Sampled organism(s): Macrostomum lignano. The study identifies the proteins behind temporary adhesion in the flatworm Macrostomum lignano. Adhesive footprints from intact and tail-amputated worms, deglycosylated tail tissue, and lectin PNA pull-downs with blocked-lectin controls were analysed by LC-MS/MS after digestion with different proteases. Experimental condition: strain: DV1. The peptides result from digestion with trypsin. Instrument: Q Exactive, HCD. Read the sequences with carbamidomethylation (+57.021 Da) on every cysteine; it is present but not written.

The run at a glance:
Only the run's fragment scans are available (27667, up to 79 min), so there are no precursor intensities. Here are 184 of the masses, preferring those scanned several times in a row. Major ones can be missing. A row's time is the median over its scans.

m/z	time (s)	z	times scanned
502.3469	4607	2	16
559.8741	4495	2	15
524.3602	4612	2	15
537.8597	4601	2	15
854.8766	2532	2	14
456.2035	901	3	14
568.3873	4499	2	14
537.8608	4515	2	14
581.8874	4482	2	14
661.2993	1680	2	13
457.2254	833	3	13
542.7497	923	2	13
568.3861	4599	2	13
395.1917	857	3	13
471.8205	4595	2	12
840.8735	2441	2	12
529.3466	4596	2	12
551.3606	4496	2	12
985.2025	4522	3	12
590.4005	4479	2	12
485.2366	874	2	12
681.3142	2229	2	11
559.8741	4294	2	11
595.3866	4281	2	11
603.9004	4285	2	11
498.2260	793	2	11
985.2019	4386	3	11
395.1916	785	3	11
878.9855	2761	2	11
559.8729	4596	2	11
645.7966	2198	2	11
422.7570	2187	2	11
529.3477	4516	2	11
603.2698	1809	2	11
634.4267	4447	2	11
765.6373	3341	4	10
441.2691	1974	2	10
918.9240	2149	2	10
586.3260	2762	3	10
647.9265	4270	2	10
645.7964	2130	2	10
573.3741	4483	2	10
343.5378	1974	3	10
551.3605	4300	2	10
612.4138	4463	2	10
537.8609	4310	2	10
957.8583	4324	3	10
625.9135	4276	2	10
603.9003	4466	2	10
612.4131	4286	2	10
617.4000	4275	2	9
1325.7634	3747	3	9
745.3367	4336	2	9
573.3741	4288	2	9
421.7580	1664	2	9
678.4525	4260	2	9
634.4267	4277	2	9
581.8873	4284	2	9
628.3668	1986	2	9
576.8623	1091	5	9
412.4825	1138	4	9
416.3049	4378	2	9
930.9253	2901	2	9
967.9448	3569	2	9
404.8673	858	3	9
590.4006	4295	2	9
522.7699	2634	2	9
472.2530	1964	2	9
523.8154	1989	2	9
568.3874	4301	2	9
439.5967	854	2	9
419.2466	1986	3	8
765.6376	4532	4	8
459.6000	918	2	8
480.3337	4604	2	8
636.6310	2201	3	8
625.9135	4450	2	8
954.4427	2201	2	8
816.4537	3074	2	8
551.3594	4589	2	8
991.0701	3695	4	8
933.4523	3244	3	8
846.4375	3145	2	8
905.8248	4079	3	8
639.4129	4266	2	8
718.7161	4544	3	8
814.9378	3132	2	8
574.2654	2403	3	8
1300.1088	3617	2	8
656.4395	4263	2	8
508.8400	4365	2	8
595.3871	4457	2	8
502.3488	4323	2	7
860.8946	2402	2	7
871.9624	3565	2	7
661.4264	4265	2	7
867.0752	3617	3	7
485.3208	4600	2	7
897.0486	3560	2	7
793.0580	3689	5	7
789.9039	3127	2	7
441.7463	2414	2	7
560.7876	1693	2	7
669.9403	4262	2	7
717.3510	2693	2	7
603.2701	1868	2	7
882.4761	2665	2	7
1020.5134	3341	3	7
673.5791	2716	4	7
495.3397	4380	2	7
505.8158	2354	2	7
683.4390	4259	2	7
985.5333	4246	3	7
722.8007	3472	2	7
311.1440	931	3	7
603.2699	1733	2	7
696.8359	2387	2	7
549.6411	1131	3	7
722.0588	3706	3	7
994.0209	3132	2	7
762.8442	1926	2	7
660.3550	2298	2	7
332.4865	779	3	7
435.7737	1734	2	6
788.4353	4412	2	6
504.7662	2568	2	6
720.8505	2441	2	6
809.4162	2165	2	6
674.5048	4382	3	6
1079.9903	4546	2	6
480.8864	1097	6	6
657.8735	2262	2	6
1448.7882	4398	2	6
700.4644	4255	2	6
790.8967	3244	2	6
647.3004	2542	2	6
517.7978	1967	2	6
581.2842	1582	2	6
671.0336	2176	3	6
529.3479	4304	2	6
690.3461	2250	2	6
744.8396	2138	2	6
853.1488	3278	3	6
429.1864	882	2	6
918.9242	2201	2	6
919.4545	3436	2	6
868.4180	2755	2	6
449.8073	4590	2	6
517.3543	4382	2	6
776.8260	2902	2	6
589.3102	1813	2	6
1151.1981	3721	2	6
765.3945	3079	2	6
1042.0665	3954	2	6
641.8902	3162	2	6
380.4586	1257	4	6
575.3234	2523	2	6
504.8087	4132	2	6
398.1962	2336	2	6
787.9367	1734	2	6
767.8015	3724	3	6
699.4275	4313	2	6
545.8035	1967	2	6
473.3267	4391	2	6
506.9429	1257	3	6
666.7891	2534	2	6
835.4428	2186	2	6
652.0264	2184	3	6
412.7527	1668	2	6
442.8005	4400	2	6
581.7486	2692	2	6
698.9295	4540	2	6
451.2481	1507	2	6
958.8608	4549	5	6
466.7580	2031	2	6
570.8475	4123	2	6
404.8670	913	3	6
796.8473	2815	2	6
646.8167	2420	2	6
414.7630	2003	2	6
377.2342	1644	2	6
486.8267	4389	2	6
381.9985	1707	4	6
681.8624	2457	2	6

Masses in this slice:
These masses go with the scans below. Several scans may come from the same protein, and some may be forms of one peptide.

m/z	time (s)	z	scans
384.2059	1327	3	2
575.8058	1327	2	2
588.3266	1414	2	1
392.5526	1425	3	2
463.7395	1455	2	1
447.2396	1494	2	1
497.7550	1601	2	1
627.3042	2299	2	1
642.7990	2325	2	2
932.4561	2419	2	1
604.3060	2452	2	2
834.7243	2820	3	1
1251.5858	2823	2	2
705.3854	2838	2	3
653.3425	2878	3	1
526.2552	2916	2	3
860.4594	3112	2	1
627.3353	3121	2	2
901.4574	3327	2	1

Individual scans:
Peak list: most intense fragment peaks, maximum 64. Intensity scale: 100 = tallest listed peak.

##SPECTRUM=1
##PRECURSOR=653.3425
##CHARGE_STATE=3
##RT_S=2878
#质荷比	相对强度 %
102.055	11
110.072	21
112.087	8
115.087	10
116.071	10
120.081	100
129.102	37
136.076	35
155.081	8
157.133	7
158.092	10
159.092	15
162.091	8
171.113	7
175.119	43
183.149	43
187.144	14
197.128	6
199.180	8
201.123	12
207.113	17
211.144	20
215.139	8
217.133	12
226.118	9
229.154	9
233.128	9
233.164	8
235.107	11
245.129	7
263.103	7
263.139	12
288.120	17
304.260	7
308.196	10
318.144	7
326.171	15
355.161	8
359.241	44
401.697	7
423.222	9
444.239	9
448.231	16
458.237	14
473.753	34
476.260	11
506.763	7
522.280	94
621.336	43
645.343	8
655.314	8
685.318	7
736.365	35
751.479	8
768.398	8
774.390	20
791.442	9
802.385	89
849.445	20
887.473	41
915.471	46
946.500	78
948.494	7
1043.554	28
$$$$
Suggested sequence: FSGRPGAELPPLDFDALR (0.99)
Fragment ions: 102.055 [imm(E)], 112.087 [imm(R-NH3)], 120.081 [imm(F)], 155.081 [internal-PG], 158.092 [y1-NH3], 175.119 [y1], 183.149 [internal-LP-CO], 207.113 [a2], 211.144 [internal-LP], 226.118 [internal-PGA], 235.107 [b2], 263.103 [internal-DF], 308.196 [internal-LPP], 326.171 [internal-PLD], 355.161 [internal-PGAE], 359.241 [y3], 401.697 [b8^2+], 423.222 [internal-PPLD], 448.231 [b4], 458.237 [b9^2+], 473.753 [y8^2+], 506.763 [b10^2+], 522.280 [y9^2+], 621.336 [y5], 685.318 [internal-PPLDFD], 736.365 [y6], 774.390 [a8], 802.385 [b8], 849.445 [y7], 887.473 [a9], 915.471 [b9], 946.500 [y8], 1043.554 [y9]

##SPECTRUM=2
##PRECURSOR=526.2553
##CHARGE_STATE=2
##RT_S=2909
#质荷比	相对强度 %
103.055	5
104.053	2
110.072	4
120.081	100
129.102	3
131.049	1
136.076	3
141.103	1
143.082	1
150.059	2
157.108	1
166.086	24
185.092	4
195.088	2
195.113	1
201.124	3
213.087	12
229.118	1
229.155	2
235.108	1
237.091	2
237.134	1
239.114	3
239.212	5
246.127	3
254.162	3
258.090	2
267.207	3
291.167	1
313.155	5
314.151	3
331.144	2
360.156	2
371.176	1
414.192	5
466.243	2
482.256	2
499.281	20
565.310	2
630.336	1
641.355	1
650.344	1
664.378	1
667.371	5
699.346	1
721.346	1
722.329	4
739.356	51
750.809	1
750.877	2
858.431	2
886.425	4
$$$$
Suggested sequence: RPCIPDFF (0.90)
Fragment ions: 120.081 [imm(F)], 166.086 [y1], 185.092 [internal-PD-CO], 213.087 [internal-PD], 237.134 [b2-NH3], 254.162 [b2], 258.090 [internal-PC], 313.155 [y2], 360.156 [internal-PDF], 371.176 [internal-PCI], 414.192 [b3], 721.346 [b6-H2O], 722.329 [b6-NH3], 739.356 [b6], 858.431 [a7], 886.425 [b7]

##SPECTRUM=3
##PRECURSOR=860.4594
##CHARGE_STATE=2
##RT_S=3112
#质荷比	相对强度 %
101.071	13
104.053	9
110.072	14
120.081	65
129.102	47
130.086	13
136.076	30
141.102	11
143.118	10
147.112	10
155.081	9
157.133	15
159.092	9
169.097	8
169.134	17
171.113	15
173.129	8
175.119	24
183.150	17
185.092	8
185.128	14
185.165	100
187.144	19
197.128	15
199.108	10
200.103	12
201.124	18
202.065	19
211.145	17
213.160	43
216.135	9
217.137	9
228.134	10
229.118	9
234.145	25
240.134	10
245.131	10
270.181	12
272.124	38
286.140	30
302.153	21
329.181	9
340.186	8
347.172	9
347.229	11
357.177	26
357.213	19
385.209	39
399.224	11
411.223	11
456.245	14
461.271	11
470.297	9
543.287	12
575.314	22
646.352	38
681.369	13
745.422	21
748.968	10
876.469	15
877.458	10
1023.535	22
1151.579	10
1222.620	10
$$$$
Suggested sequence: IVGDLAQFMVANNLSK (0.99)
Fragment ions: 101.071 [imm(Q)], 104.053 [imm(M)], 120.081 [imm(F)], 129.102 [y1-H2O], 130.086 [y1-NH3], 143.118 [internal-VA-CO], 147.112 [y1], 157.133 [internal-LA-CO], 171.113 [internal-VA], 173.129 [internal-LS-CO], 185.128 [internal-LA], 185.165 [a2], 200.103 [internal-AQ], 201.124 [internal-LS], 213.160 [b2], 216.135 [y2-H2O], 228.134 [internal-NL], 229.118 [internal-DL], 234.145 [y2], 270.181 [b3], 272.124 [internal-VGD], 286.140 [internal-GDL], 302.153 [internal-MVA], 347.172 [internal-AQF], 347.229 [y3], 357.177 [internal-GDLA], 357.213 [a4], 385.209 [b4], 461.271 [y4], 575.314 [y5], 646.352 [y6], 745.422 [y7], 876.469 [y8], 1023.535 [y9], 1151.579 [y10], 1222.620 [y11]

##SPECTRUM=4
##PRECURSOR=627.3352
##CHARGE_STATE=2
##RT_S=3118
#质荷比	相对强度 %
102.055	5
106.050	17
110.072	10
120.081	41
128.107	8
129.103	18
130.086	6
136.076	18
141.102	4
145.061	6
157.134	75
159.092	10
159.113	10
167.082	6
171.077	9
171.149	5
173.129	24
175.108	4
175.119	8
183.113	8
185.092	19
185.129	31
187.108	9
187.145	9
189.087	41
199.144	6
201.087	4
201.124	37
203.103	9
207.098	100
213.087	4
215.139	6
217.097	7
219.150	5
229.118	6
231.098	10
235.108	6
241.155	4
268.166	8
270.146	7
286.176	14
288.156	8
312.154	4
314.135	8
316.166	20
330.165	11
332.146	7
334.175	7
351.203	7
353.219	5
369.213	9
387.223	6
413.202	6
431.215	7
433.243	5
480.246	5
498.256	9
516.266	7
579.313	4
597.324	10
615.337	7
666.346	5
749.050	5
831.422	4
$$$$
Suggested sequence: ALTTEVFSVVTS (0.99)
Fragment ions: 102.055 [imm(E)], 106.050 [y1], 120.081 [imm(F)], 157.134 [a2], 159.113 [internal-SV-CO], 171.149 [internal-VV-CO], 173.129 [internal-VT-CO], 175.108 [internal-TT-CO], 183.113 [internal-VT-H2O], 185.092 [internal-TT-H2O], 185.129 [b2], 187.108 [internal-SV], 187.145 [internal-LT-CO], 189.087 [y2-H2O], 199.144 [internal-VV], 201.124 [internal-VT], 203.103 [internal-TT], 207.098 [y2], 213.087 [internal-TE-H2O], 215.139 [internal-LT], 217.097 [internal-FS-H2O], 229.118 [internal-EV], 231.098 [internal-TE], 235.108 [internal-FS], 268.166 [b3-H2O], 286.176 [b3], 288.156 [y3-H2O], 312.154 [internal-TEV-H2O], 314.135 [internal-TTE-H2O], 316.166 [internal-VFS-H2O], 330.165 [internal-TEV], 332.146 [internal-TTE], 334.175 [internal-VFS], 369.213 [b4-H2O], 387.223 [b4], 431.215 [internal-TTEV], 433.243 [internal-VFSV], 498.256 [b5-H2O], 516.266 [b5], 597.324 [b6-H2O], 615.337 [b6], 831.422 [b8-H2O]

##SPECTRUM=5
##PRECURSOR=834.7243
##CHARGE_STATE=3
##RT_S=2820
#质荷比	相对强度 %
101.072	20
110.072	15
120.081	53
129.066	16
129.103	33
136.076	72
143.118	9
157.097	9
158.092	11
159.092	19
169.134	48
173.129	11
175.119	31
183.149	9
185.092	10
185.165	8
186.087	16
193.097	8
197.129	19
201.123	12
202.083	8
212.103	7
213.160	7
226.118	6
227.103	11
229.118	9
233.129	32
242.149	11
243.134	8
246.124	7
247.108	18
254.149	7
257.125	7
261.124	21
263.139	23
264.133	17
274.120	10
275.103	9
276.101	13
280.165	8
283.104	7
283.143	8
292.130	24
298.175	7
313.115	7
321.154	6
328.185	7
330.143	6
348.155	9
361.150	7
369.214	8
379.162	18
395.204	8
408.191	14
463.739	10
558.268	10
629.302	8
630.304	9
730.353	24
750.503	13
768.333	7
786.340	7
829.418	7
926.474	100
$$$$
Suggested sequence: QYSPYFYGAGQNSLPVTAYGYR (0.90)
Fragment ions: 101.072 [a1], 120.081 [imm(F)], 129.066 [internal-GA], 136.076 [imm(Y)], 157.097 [internal-SP-CO], 158.092 [y1-NH3], 169.134 [internal-PV-CO], 173.129 [internal-SL-CO], 175.119 [y1], 185.092 [internal-SP], 186.087 [internal-GQ], 197.129 [internal-PV], 201.123 [internal-SL], 202.083 [internal-NS], 233.129 [internal-PY-CO], 257.125 [internal-AGQ], 261.124 [internal-PY], 264.133 [a2], 274.120 [b2-H2O], 275.103 [b2-NH3], 280.165 [internal-SLP-H2O], 292.130 [b2], 298.175 [internal-SLP], 321.154 [y2-NH3], 330.143 [internal-QNS], 348.155 [internal-YSP], 361.150 [b3-H2O], 369.214 [internal-PVTA], 379.162 [b3], 395.204 [y3], 408.191 [internal-PYF], 463.739 [y8^2+], 558.268 [y4], 629.302 [y5], 730.353 [y6], 768.333 [b6-H2O], 786.340 [b6], 829.418 [y7], 926.474 [y8]

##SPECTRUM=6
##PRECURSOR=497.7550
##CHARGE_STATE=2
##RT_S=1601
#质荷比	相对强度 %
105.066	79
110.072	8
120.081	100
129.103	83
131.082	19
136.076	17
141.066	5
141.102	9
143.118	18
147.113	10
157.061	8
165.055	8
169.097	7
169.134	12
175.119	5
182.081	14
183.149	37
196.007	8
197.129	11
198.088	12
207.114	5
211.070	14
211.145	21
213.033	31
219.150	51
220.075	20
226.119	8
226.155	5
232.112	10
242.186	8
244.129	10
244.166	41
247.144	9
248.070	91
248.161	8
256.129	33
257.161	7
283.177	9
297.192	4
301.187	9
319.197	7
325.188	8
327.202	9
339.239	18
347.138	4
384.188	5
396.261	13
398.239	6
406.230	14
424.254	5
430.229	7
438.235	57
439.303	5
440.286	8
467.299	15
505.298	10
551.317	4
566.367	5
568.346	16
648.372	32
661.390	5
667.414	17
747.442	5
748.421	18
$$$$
Suggested sequence: SCVPIKGAY (0.99)
Fragment ions: 136.076 [imm(Y)], 182.081 [y1], 220.075 [a2], 248.070 [b2], 257.161 [internal-KGA], 339.239 [internal-PIK], 347.138 [b3], 396.261 [internal-PIKG], 438.235 [y4], 467.299 [internal-PIKGA], 551.317 [y5], 648.372 [y6], 747.442 [y7]

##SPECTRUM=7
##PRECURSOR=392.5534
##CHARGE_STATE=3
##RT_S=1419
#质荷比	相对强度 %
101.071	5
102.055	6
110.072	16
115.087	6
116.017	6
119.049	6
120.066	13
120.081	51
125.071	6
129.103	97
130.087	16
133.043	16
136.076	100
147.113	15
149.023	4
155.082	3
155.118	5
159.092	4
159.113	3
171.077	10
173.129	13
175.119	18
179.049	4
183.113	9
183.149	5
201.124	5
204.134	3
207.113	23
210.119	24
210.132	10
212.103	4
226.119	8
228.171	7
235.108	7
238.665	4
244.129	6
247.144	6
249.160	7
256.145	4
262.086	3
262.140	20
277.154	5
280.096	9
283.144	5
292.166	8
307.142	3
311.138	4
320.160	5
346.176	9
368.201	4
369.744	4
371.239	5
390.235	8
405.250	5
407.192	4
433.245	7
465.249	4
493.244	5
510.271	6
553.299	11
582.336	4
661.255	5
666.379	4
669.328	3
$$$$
Suggested sequence: KAYFIYKDK (0.99)
Fragment ions: 120.081 [imm(F)], 129.103 [y1-H2O], 130.087 [y1-NH3], 136.076 [imm(Y)], 147.113 [y1], 183.113 [b2-NH3], 244.129 [y2-H2O], 262.140 [y2], 277.154 [y4^2+], 346.176 [b3-NH3], 390.235 [y3], 405.250 [internal-IYK], 407.192 [internal-YKD], 493.244 [b4-NH3], 510.271 [b4], 553.299 [y4], 666.379 [y5]

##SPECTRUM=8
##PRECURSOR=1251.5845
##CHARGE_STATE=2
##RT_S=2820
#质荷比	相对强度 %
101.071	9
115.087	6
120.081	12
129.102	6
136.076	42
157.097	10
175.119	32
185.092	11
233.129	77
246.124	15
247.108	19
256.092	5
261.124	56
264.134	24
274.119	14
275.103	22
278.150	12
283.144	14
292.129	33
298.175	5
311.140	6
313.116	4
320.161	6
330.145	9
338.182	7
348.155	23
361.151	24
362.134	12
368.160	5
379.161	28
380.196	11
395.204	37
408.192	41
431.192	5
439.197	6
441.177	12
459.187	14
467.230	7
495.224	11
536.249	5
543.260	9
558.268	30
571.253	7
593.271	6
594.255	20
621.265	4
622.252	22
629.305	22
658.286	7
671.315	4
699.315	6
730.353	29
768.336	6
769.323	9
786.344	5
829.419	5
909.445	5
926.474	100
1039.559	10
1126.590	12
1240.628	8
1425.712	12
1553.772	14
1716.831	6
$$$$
Same neutral mass as scan 5, in a different charge state and at about the same time. Shared peaks include that scan's b6, y1, y3, y4, y5, y6, y7 and y8.
Suggested sequence: QYSPYFYGAGQNSLPVTAYGYR (0.99)
Fragment ions: 101.071 [a1], 120.081 [imm(F)], 136.076 [imm(Y)], 157.097 [internal-SP-CO], 175.119 [y1], 185.092 [internal-SP], 233.129 [internal-PY-CO], 261.124 [internal-PY], 264.134 [a2], 274.119 [b2-H2O], 275.103 [b2-NH3], 283.144 [internal-YF-CO], 292.129 [b2], 298.175 [internal-SLP], 311.140 [internal-YF], 330.145 [internal-YSP-H2O], 338.182 [y2], 348.155 [internal-YSP], 361.151 [b3-H2O], 362.134 [b3-NH3], 368.160 [internal-FYG], 379.161 [b3], 395.204 [y3], 408.192 [internal-PYF], 439.197 [internal-FYGA], 459.187 [b4-NH3], 495.224 [internal-SPYF], 558.268 [y4], 571.253 [internal-PYFY], 621.265 [b5-H2O], 622.252 [b5-NH3], 629.305 [y5], 699.315 [internal-PYFYGA], 730.353 [y6], 768.336 [b6-H2O], 769.323 [b6-NH3], 786.344 [b6], 829.419 [y7], 909.445 [y8-NH3], 926.474 [y8], 1039.559 [y9], 1126.590 [y10], 1240.628 [y11], 1425.712 [y13], 1553.772 [y15], 1716.831 [y16]

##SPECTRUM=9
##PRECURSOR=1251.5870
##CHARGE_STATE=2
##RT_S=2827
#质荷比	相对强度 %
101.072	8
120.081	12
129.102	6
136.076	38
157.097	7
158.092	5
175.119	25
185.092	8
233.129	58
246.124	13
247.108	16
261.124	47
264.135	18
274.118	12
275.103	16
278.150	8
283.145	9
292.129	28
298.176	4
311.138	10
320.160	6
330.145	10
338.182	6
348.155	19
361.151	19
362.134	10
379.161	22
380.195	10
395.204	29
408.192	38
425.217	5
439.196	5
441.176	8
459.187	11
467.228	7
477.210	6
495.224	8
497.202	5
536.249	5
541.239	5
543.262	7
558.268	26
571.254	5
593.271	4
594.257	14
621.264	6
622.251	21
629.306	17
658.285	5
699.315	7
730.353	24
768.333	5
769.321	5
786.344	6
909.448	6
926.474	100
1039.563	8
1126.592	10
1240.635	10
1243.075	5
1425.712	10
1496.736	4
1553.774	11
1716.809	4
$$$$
Same precursor as scan 8 and at about the same time. Shared peaks include scan 8's y5, y6, y8, y9, y10, y11, y13 and y15.
Suggested sequence: QYSPYFYGAGQNSLPVTAYGYR (0.99)
Fragment ions: 101.072 [a1], 120.081 [imm(F)], 136.076 [imm(Y)], 157.097 [internal-SP-CO], 158.092 [y1-NH3], 175.119 [y1], 185.092 [internal-SP], 233.129 [internal-PY-CO], 261.124 [internal-PY], 264.135 [a2], 274.118 [b2-H2O], 275.103 [b2-NH3], 283.145 [internal-YF-CO], 292.129 [b2], 298.176 [internal-SLP], 311.138 [internal-YF], 330.145 [internal-YSP-H2O], 338.182 [y2], 348.155 [internal-YSP], 361.151 [b3-H2O], 362.134 [b3-NH3], 379.161 [b3], 395.204 [y3], 408.192 [internal-PYF], 439.196 [internal-FYGA], 459.187 [b4-NH3], 495.224 [internal-SPYF], 541.239 [y4-NH3], 558.268 [y4], 571.254 [internal-PYFY], 621.264 [b5-H2O], 622.251 [b5-NH3], 629.306 [y5], 699.315 [internal-PYFYGA], 730.353 [y6], 768.333 [b6-H2O], 769.321 [b6-NH3], 786.344 [b6], 909.448 [y8-NH3], 926.474 [y8], 1039.563 [y9], 1126.592 [y10], 1240.635 [y11], 1243.075 [precursor-NH3^2+], 1425.712 [y13], 1553.774 [y15]

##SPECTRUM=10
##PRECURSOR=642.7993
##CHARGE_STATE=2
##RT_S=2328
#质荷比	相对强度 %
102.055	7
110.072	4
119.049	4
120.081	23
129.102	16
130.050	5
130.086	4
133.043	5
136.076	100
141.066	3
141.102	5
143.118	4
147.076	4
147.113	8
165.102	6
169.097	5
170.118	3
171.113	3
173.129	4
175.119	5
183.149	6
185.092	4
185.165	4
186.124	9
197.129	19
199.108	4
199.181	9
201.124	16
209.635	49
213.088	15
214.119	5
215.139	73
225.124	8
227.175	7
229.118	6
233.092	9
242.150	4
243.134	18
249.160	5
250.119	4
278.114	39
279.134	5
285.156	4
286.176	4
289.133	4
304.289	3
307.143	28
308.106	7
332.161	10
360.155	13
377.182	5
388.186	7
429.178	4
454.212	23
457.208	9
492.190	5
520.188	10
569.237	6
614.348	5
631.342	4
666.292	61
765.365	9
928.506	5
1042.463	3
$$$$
Suggested sequence: ELYNVPDFCK (0.99)
Fragment ions: 102.055 [a1], 120.081 [imm(F)], 129.102 [y1-H2O], 130.086 [y1-NH3], 133.043 [imm(C(cam))], 136.076 [imm(Y)], 147.113 [y1], 185.092 [internal-PD-CO], 186.124 [internal-NV-CO], 197.129 [internal-VP], 213.088 [internal-PD], 214.119 [internal-NV], 215.139 [a2], 225.124 [b2-H2O], 243.134 [b2], 250.119 [internal-YN-CO], 278.114 [internal-YN], 289.133 [y2-H2O], 307.143 [y2], 308.106 [internal-FC], 360.155 [internal-PDF], 377.182 [internal-YNV], 388.186 [b3-H2O], 454.212 [y3], 520.188 [internal-PDFC], 569.237 [y4], 666.292 [y5], 765.365 [y6], 1042.463 [y8]

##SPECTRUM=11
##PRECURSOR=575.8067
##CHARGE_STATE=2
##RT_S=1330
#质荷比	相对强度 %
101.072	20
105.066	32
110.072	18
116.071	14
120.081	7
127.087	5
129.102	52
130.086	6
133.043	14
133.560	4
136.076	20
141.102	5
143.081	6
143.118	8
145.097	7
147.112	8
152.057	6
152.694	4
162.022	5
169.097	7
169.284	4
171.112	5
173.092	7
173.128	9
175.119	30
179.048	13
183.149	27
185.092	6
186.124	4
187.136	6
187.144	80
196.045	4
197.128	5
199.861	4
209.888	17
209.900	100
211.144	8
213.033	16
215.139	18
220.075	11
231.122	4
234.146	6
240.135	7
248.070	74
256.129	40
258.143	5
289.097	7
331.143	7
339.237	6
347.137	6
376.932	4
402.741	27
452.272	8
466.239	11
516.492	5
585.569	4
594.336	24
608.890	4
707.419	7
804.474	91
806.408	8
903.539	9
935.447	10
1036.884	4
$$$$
Compared with scan 6, this peptide measures about 156.10 Da heavier. Recurring here: scan 6's b2 and b3. Moved by the same mass: scan 6's y4 to 594.336 (y5 here), y5 to 707.419 (y6 here), y6 to 804.474 (y7 here), y7 to 903.539 (y8 here).
Suggested sequence: SCVPIKGAYR (0.99)
Fragment ions: 133.043 [imm(C(cam))], 136.076 [imm(Y)], 175.119 [y1], 220.075 [a2], 248.070 [b2], 339.237 [internal-PIK], 347.137 [b3], 402.741 [y7^2+], 452.272 [y8^2+], 466.239 [y4], 594.336 [y5], 707.419 [y6], 804.474 [y7], 903.539 [y8]

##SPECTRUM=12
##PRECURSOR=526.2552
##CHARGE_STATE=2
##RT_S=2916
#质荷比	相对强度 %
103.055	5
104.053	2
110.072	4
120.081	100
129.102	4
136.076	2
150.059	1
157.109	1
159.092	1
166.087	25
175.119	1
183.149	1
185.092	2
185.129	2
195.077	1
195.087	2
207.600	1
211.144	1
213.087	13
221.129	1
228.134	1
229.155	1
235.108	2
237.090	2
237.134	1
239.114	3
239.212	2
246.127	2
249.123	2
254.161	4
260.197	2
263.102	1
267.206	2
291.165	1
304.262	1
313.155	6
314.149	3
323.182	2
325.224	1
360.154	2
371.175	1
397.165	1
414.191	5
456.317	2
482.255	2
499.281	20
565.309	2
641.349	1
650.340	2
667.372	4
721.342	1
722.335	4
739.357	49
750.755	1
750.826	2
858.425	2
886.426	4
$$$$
The same precursor as scan 2 and at about the same time. The peaks in common include scan 2's b2, b3, b6, b7, y1 and y2.
Suggested sequence: RPCIPDFF (0.90)
Fragment ions: 120.081 [imm(F)], 166.087 [y1], 183.149 [internal-IP-CO], 185.092 [internal-PD-CO], 211.144 [internal-IP], 213.087 [internal-PD], 235.108 [internal-DF-CO], 237.134 [b2-NH3], 254.161 [b2], 263.102 [internal-DF], 313.155 [y2], 360.154 [internal-PDF], 371.175 [internal-PCI], 397.165 [b3-NH3], 414.191 [b3], 721.342 [b6-H2O], 722.335 [b6-NH3], 739.357 [b6], 858.425 [a7], 886.426 [b7]

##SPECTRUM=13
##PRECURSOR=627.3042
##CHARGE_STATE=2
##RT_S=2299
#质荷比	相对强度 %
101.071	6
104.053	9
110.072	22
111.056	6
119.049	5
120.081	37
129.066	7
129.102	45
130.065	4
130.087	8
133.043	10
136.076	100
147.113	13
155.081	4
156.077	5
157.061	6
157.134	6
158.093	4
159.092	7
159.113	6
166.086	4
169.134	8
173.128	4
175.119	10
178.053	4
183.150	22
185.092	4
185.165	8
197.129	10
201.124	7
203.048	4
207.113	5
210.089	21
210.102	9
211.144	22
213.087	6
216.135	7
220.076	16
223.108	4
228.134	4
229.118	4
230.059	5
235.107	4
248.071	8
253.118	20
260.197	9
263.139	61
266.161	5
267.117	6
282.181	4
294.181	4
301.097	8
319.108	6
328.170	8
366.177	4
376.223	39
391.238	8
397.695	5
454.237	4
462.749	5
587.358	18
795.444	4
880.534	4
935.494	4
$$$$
Suggested sequence: CSANSFPVMLK (0.99)
Fragment ions: 104.053 [imm(M)], 120.081 [imm(F)], 129.102 [y1-H2O], 130.087 [y1-NH3], 133.043 [a1], 147.113 [y1], 220.076 [a2], 230.059 [b2-H2O], 248.071 [b2], 260.197 [y2], 294.181 [y5^2+], 301.097 [b3-H2O], 319.108 [b3], 328.170 [internal-PVM], 391.238 [y3], 587.358 [y5], 935.494 [y8]

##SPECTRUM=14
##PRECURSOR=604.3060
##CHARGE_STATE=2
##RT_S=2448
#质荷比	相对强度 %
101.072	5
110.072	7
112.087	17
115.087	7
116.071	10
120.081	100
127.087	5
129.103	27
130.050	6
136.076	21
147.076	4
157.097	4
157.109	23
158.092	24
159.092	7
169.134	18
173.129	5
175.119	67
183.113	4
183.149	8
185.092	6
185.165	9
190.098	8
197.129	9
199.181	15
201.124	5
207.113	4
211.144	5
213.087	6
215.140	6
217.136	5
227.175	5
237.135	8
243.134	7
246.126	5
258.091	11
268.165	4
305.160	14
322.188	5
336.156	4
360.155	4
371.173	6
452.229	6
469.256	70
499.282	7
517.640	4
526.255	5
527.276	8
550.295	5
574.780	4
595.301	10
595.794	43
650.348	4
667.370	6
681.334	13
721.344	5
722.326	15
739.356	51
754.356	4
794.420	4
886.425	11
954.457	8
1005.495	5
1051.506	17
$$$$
Compared with scan 2, the neutral mass is about 156.10 Da heavier. Recurring here: that scan's b6 and b7. Shifted by that mass: scan 2's y1 to 322.188 (y2 here), y2 to 469.256 (y3 here).
Suggested sequence: RPCIPDFFR (0.99)
Fragment ions: 112.087 [imm(R-NH3)], 120.081 [imm(F)], 157.109 [y1-H2O], 158.092 [y1-NH3], 175.119 [y1], 183.149 [internal-IP-CO], 185.092 [internal-PD-CO], 211.144 [internal-IP], 213.087 [internal-PD], 237.135 [b2-NH3], 258.091 [internal-PC], 305.160 [y2-NH3], 322.188 [y2], 360.155 [internal-PDF], 371.173 [internal-PCI], 452.229 [y3-NH3], 469.256 [y3], 499.282 [a4], 526.255 [y8^2+], 527.276 [b4], 595.301 [precursor-H2O^2+], 595.794 [precursor-NH3^2+], 681.334 [y5], 721.344 [b6-H2O], 722.326 [b6-NH3], 739.356 [b6], 794.420 [y6], 886.425 [b7], 954.457 [y7], 1051.506 [y8]

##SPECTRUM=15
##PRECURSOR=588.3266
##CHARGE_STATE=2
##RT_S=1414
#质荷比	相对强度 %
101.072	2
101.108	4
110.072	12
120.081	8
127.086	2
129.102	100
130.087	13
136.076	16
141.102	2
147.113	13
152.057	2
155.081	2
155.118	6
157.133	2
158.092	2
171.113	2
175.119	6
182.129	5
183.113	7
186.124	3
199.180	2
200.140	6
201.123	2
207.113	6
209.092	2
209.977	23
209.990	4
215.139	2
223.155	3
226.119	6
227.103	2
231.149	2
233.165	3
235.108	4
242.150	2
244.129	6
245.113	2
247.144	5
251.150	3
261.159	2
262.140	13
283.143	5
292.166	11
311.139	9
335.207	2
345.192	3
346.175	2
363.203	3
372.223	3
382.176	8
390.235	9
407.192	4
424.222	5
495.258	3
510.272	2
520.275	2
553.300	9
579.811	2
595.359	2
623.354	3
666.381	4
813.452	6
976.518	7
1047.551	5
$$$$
Same neutral mass as scan 7, in a different charge state and at about the same time. Recurring here: that scan's b4, y1, y2, y3, y4 and y5.
Suggested sequence: KAYFIYKDK (0.99)
Fragment ions: 101.108 [a1], 120.081 [imm(F)], 129.102 [y1-H2O], 130.087 [y1-NH3], 136.076 [imm(Y)], 147.113 [y1], 182.129 [b2-H2O], 183.113 [b2-NH3], 200.140 [b2], 244.129 [y2-H2O], 245.113 [y2-NH3], 262.140 [y2], 335.207 [a3], 345.192 [b3-H2O], 346.175 [b3-NH3], 363.203 [b3], 372.223 [y3-H2O], 382.176 [internal-AYF], 390.235 [y3], 407.192 [internal-YKD], 424.222 [internal-YFI], 495.258 [internal-AYFI], 510.272 [b4], 520.275 [internal-IYKD], 553.300 [y4], 579.811 [precursor-NH3^2+], 595.359 [a5], 623.354 [b5], 666.381 [y5], 813.452 [y6], 976.518 [y7], 1047.551 [y8]

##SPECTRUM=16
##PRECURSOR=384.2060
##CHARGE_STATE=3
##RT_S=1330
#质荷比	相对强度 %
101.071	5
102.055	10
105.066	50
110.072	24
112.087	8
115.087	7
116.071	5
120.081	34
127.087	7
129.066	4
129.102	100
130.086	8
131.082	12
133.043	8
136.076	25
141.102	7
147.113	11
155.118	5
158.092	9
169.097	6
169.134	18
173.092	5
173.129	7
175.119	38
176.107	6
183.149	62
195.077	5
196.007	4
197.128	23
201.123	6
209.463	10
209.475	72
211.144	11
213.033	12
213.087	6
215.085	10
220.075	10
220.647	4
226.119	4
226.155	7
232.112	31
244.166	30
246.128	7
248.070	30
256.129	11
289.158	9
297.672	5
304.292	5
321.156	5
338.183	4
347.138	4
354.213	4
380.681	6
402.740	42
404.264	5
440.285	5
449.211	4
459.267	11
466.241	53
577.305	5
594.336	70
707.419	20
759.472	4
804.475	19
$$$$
The same neutral mass as scan 11, at another charge and at about the same time. Shared peaks include scan 11's b2, b3, y1, y4, y5, y6, y7 and y7^2+.
Suggested sequence: SCVPIKGAYR (0.99)
Fragment ions: 112.087 [imm(R-NH3)], 133.043 [imm(C(cam))], 136.076 [imm(Y)], 158.092 [y1-NH3], 175.119 [y1], 220.075 [a2], 248.070 [b2], 289.158 [y5-NH3^2+], 297.672 [y5^2+], 321.156 [y2-NH3], 338.183 [y2], 347.138 [b3], 354.213 [y6^2+], 402.740 [y7^2+], 449.211 [y4-NH3], 466.241 [y4], 577.305 [y5-NH3], 594.336 [y5], 707.419 [y6], 804.475 [y7]

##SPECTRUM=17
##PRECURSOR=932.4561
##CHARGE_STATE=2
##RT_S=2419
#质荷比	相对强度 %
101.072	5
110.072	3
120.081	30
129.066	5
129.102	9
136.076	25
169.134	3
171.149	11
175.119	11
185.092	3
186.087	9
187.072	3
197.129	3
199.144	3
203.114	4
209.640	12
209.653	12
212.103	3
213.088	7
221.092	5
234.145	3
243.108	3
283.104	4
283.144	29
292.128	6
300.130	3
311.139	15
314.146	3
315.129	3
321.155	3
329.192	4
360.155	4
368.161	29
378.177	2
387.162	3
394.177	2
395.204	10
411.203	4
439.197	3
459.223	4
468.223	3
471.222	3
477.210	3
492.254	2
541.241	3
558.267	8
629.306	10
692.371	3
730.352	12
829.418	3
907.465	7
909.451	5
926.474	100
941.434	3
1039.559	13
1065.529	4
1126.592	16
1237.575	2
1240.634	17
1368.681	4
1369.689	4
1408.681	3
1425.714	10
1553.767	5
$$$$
Against scan 5, the neutral mass is about 638.25 Da lighter. Shared peaks include that scan's y1, y3, y4, y5, y6, y7 and y8.
Suggested sequence: FYGAGQNSLPVTAYGYR (0.99)
Fragment ions: 101.072 [imm(Q)], 120.081 [imm(F)], 129.066 [internal-GA], 136.076 [imm(Y)], 169.134 [internal-PV-CO], 175.119 [y1], 186.087 [internal-GQ], 197.129 [internal-PV], 221.092 [internal-YG], 243.108 [internal-QN], 283.144 [a2], 292.128 [internal-YGA], 300.130 [internal-GQN], 311.139 [b2], 314.146 [internal-GAGQ], 321.155 [y2-NH3], 368.161 [b3], 378.177 [y3-NH3], 387.162 [internal-GQNS], 395.204 [y3], 411.203 [a4], 439.197 [b4], 541.241 [y4-NH3], 558.267 [y4], 629.306 [y5], 730.352 [y6], 829.418 [y7], 909.451 [y8-NH3], 926.474 [y8], 1039.559 [y9], 1126.592 [y10], 1240.634 [y11], 1368.681 [y12], 1369.689 [y12 M+1], 1408.681 [y13-NH3], 1425.714 [y13], 1553.767 [y15]

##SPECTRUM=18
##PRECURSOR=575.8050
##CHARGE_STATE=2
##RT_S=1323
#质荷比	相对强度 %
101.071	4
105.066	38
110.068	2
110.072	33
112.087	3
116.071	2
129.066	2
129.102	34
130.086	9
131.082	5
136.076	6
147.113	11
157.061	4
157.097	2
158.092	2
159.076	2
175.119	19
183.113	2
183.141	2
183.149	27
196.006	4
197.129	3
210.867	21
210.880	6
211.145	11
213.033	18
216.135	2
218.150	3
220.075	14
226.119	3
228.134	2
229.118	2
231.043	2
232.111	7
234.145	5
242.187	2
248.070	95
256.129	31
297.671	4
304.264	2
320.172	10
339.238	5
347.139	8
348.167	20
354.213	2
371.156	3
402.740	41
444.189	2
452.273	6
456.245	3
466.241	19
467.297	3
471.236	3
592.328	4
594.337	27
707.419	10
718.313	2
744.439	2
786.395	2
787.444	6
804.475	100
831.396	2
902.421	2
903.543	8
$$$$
Same neutral mass as scan 16, in a different charge state and at about the same time. Shared peaks include scan 16's y1, y4, y5, y5^2+, y6, y6^2+, y7 and y7^2+.
Suggested sequence: SCVPIKGAYR (0.99)
Fragment ions: 101.071 [internal-GA-CO], 112.087 [imm(R-NH3)], 129.066 [internal-GA], 136.076 [imm(Y)], 158.092 [y1-NH3], 175.119 [y1], 183.149 [internal-PI-CO], 197.129 [internal-VP], 211.145 [internal-PI], 220.075 [a2], 242.187 [internal-IK], 248.070 [b2], 297.671 [y5^2+], 320.172 [y2-H2O], 339.238 [internal-PIK], 347.139 [b3], 354.213 [y6^2+], 402.740 [y7^2+], 444.189 [b4], 452.273 [y8^2+], 466.241 [y4], 467.297 [internal-PIKGA], 594.337 [y5], 707.419 [y6], 787.444 [y7-NH3], 804.475 [y7], 903.543 [y8]

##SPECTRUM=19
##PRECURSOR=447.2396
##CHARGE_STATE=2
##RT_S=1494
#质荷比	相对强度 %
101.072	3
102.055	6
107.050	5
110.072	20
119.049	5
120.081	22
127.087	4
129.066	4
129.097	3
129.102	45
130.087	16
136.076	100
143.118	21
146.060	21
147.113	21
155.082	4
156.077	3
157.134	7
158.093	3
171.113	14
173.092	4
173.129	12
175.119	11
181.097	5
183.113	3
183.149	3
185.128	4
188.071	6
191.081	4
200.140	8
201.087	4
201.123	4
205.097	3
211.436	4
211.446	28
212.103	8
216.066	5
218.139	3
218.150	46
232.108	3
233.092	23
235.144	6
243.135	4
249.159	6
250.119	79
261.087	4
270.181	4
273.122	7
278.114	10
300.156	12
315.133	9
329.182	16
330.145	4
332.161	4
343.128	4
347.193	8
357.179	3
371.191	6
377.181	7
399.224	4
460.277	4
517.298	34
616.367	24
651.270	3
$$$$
Suggested sequence: NYVGLEAK (0.99)
Fragment ions: 102.055 [imm(E)], 129.102 [y1-H2O], 130.087 [y1-NH3], 136.076 [imm(Y)], 143.118 [internal-GL-CO], 147.113 [y1], 171.113 [internal-GL], 173.092 [internal-EA-CO], 200.140 [y2-H2O], 201.087 [internal-EA], 201.123 [y2-NH3], 218.150 [y2], 243.135 [internal-LE], 250.119 [a2], 261.087 [b2-NH3], 270.181 [internal-VGL], 278.114 [b2], 300.156 [internal-GLE], 329.182 [y3-H2O], 347.193 [y3], 371.191 [internal-GLEA], 377.181 [b3], 399.224 [internal-VGLE], 460.277 [y4], 517.298 [y5], 616.367 [y6]

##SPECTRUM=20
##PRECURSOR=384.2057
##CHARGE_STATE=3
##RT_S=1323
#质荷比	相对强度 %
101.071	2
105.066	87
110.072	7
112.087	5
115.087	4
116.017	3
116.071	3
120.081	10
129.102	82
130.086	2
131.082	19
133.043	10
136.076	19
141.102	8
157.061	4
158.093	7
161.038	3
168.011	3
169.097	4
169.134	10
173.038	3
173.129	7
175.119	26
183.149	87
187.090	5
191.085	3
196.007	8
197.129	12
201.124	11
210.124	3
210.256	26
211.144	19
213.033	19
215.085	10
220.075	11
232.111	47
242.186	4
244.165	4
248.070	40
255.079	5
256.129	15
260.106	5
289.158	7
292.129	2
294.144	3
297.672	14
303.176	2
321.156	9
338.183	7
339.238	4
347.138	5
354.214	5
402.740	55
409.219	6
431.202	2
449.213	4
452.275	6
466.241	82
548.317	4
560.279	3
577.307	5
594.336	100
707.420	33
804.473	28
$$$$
The same neutral mass as scan 18, in a different charge state and at about the same time. Recurring here: scan 18's y4, y5, y5^2+, y6, y6^2+, y7, y7^2+ and y8^2+.
Suggested sequence: SCVPIKGAYR (0.99)
Fragment ions: 112.087 [imm(R-NH3)], 133.043 [imm(C(cam))], 136.076 [imm(Y)], 158.093 [y1-NH3], 169.134 [internal-VP-CO], 175.119 [y1], 183.149 [internal-PI-CO], 197.129 [internal-VP], 211.144 [internal-PI], 220.075 [a2], 232.111 [internal-CV-CO], 242.186 [internal-IK], 248.070 [b2], 260.106 [internal-CV], 289.158 [y5-NH3^2+], 292.129 [internal-GAY], 297.672 [y5^2+], 321.156 [y2-NH3], 338.183 [y2], 339.238 [internal-PIK], 347.138 [b3], 354.214 [y6^2+], 402.740 [y7^2+], 409.219 [y3], 449.213 [y4-NH3], 452.275 [y8^2+], 466.241 [y4], 577.307 [y5-NH3], 594.336 [y5], 707.420 [y6], 804.473 [y7]

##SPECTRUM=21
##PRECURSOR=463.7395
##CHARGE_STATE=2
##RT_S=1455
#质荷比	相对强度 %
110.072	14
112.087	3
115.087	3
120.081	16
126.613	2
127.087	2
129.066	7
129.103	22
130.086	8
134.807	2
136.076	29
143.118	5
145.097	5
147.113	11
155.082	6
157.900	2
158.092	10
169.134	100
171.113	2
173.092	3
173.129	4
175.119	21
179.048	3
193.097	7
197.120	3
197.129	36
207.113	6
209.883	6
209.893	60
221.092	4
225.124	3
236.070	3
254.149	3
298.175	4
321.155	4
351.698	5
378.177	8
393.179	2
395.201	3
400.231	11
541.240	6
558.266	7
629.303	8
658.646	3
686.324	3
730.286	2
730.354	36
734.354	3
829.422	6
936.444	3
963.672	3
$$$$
Relative to scan 17, the neutral mass is about 937.43 Da lighter. Recurring here: scan 17's y1, y3, y4, y5, y6 and y7.
Suggested sequence: PVTAYGYR (0.99)
Fragment ions: 112.087 [imm(R-NH3)], 136.076 [imm(Y)], 145.097 [internal-TA-CO], 155.082 [internal-TA-H2O], 158.092 [y1-NH3], 169.134 [a2], 173.092 [internal-TA], 175.119 [y1], 193.097 [internal-YG-CO], 197.129 [b2], 221.092 [internal-YG], 298.175 [b3], 321.155 [y2-NH3], 378.177 [y3-NH3], 393.179 [internal-TAYG], 395.201 [y3], 541.240 [y4-NH3], 558.266 [y4], 629.303 [y5], 730.354 [y6], 734.354 [b7-H2O], 829.422 [y7]

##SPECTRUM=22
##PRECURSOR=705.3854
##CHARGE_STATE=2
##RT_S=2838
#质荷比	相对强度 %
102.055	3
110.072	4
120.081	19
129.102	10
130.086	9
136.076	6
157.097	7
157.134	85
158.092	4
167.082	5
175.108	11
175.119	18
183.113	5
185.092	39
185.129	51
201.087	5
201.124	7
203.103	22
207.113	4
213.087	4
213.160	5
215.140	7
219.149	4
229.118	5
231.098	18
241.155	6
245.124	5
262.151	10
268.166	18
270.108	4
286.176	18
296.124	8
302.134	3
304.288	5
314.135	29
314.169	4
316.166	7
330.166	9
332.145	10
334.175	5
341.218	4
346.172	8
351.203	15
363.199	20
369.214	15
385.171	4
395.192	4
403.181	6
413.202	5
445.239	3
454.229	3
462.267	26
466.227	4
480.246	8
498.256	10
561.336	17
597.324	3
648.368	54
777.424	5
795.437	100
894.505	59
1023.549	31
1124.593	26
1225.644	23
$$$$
Relative to scan 4, this peptide measures about 156.10 Da heavier. Recurring here: that scan's b2 and b3. Shifted by that mass: scan 4's y1 to 262.151 (y2 here), y2 to 363.199 (y3 here).
Suggested sequence: ALTTEVFSVVTSR (0.99)
Fragment ions: 102.055 [imm(E)], 120.081 [imm(F)], 157.134 [a2], 158.092 [y1-NH3], 175.108 [internal-TT-CO], 175.119 [y1], 183.113 [internal-VT-H2O], 185.092 [internal-TT-H2O], 185.129 [b2], 201.124 [internal-VT], 203.103 [internal-TT], 213.087 [internal-TE-H2O], 215.140 [internal-LT], 229.118 [internal-EV], 231.098 [internal-TE], 245.124 [y2-NH3], 262.151 [y2], 268.166 [b3-H2O], 286.176 [b3], 314.135 [internal-TTE-H2O], 316.166 [internal-VFS-H2O], 330.166 [internal-TEV], 332.145 [internal-TTE], 334.175 [internal-VFS], 346.172 [y3-NH3], 363.199 [y3], 369.214 [b4-H2O], 445.239 [y4-NH3], 462.267 [y4], 498.256 [b5-H2O], 561.336 [y5], 597.324 [b6-H2O], 648.368 [y6], 777.424 [y7-H2O], 795.437 [y7], 894.505 [y8], 1023.549 [y9], 1124.593 [y10], 1225.644 [y11]

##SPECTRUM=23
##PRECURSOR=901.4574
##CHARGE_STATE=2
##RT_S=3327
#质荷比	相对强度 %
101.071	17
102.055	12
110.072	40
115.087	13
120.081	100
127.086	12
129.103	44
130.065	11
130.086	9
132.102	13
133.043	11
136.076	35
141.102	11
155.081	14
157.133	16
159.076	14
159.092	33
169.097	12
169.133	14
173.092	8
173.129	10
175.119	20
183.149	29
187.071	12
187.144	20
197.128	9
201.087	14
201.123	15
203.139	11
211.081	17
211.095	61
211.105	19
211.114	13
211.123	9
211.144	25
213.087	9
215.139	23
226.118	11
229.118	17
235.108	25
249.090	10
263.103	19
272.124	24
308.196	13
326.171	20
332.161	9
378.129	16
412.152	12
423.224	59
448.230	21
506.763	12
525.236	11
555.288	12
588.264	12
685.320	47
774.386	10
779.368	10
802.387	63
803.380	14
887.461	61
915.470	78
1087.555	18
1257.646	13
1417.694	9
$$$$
Relative to scan 1, this peptide measures about 156.11 Da lighter. Recurring here: scan 1's b2, b4, b8, b9 and b10^2+. Shifted by that mass: scan 1's y3 to 203.139 (y2 here), y9 to 887.461 (y8 here).
Suggested sequence: FSGRPGAELPPLDFDAL (0.99)
Fragment ions: 102.055 [imm(E)], 120.081 [imm(F)], 132.102 [y1], 203.139 [y2], 226.118 [internal-PGA], 235.108 [b2], 308.196 [internal-LPP], 326.171 [internal-PLD], 378.129 [internal-DFD], 423.224 [internal-PPLD], 448.230 [b4], 506.763 [b10^2+], 555.288 [b11^2+], 588.264 [internal-PLDFD], 685.320 [internal-PPLDFD], 774.386 [a8], 802.387 [b8], 887.461 [y8], 915.470 [b9], 1257.646 [y12]

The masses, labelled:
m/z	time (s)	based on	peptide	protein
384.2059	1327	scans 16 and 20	SCVPIKGAYR	Protein virilizer (A0A1I8G339)
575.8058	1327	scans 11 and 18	SCVPIKGAYR	Protein virilizer (A0A1I8G339)
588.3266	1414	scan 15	KAYFIYKDK	Protein virilizer (A0A1I8G339)
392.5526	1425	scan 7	KAYFIYKDK	Protein virilizer (A0A1I8G339)
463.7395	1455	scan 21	PVTAYGYR	Protein virilizer (A0A1I8G339)
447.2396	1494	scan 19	NYVGLEAK	Protein virilizer (A0A1I8G339)
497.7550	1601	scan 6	SCVPIKGAY	Protein virilizer (A0A1I8G339)
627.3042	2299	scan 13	CSANSFPVMLK	Pyruvate carboxylase (A0A267EZ96)
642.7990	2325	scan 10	ELYNVPDFCK	Protein virilizer (A0A1I8G339)
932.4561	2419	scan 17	FYGAGQNSLPVTAYGYR	Protein virilizer (A0A1I8G339)
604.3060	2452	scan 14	RPCIPDFFR	Protein virilizer (A0A1I8G339)
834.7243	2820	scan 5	QYSPYFYGAGQNSLPVTAYGYR	Protein virilizer (A0A1I8G339)
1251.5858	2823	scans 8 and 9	QYSPYFYGAGQNSLPVTAYGYR	Protein virilizer (A0A1I8G339)
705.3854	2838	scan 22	ALTTEVFSVVTSR	Protein virilizer (A0A1I8G339)
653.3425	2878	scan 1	FSGRPGAELPPLDFDALR	Pyruvate carboxylase (A0A267EZ96)
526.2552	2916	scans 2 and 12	RPCIPDFF	Protein virilizer (A0A1I8G339)
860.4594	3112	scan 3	IVGDLAQFMVANNLSK	Pyruvate carboxylase (A0A267EZ96)
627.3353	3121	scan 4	ALTTEVFSVVTS	Protein virilizer (A0A1I8G339)
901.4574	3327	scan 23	FSGRPGAELPPLDFDAL	Pyruvate carboxylase (A0A267EZ96)

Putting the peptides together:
- Scans 1, 3, 13 and 23: 4 peptides of Pyruvate carboxylase (BOX15_Mlig020473g1, A0A267EZ96). These scans cover residues 200-210, 927-942 and 989-1006 of its 1194 residues.
- Scans 2, 4, 5, 6, 7, 8, 9, 10, 11, 12, 14, 15, 16, 17, 18, 19, 20, 21 and 22: 12 peptides of Protein virilizer (A0A1I8G339). These scans cover residues 104-112, 124-154, 159-181, 206-215 and 236-243 of its 325 residues.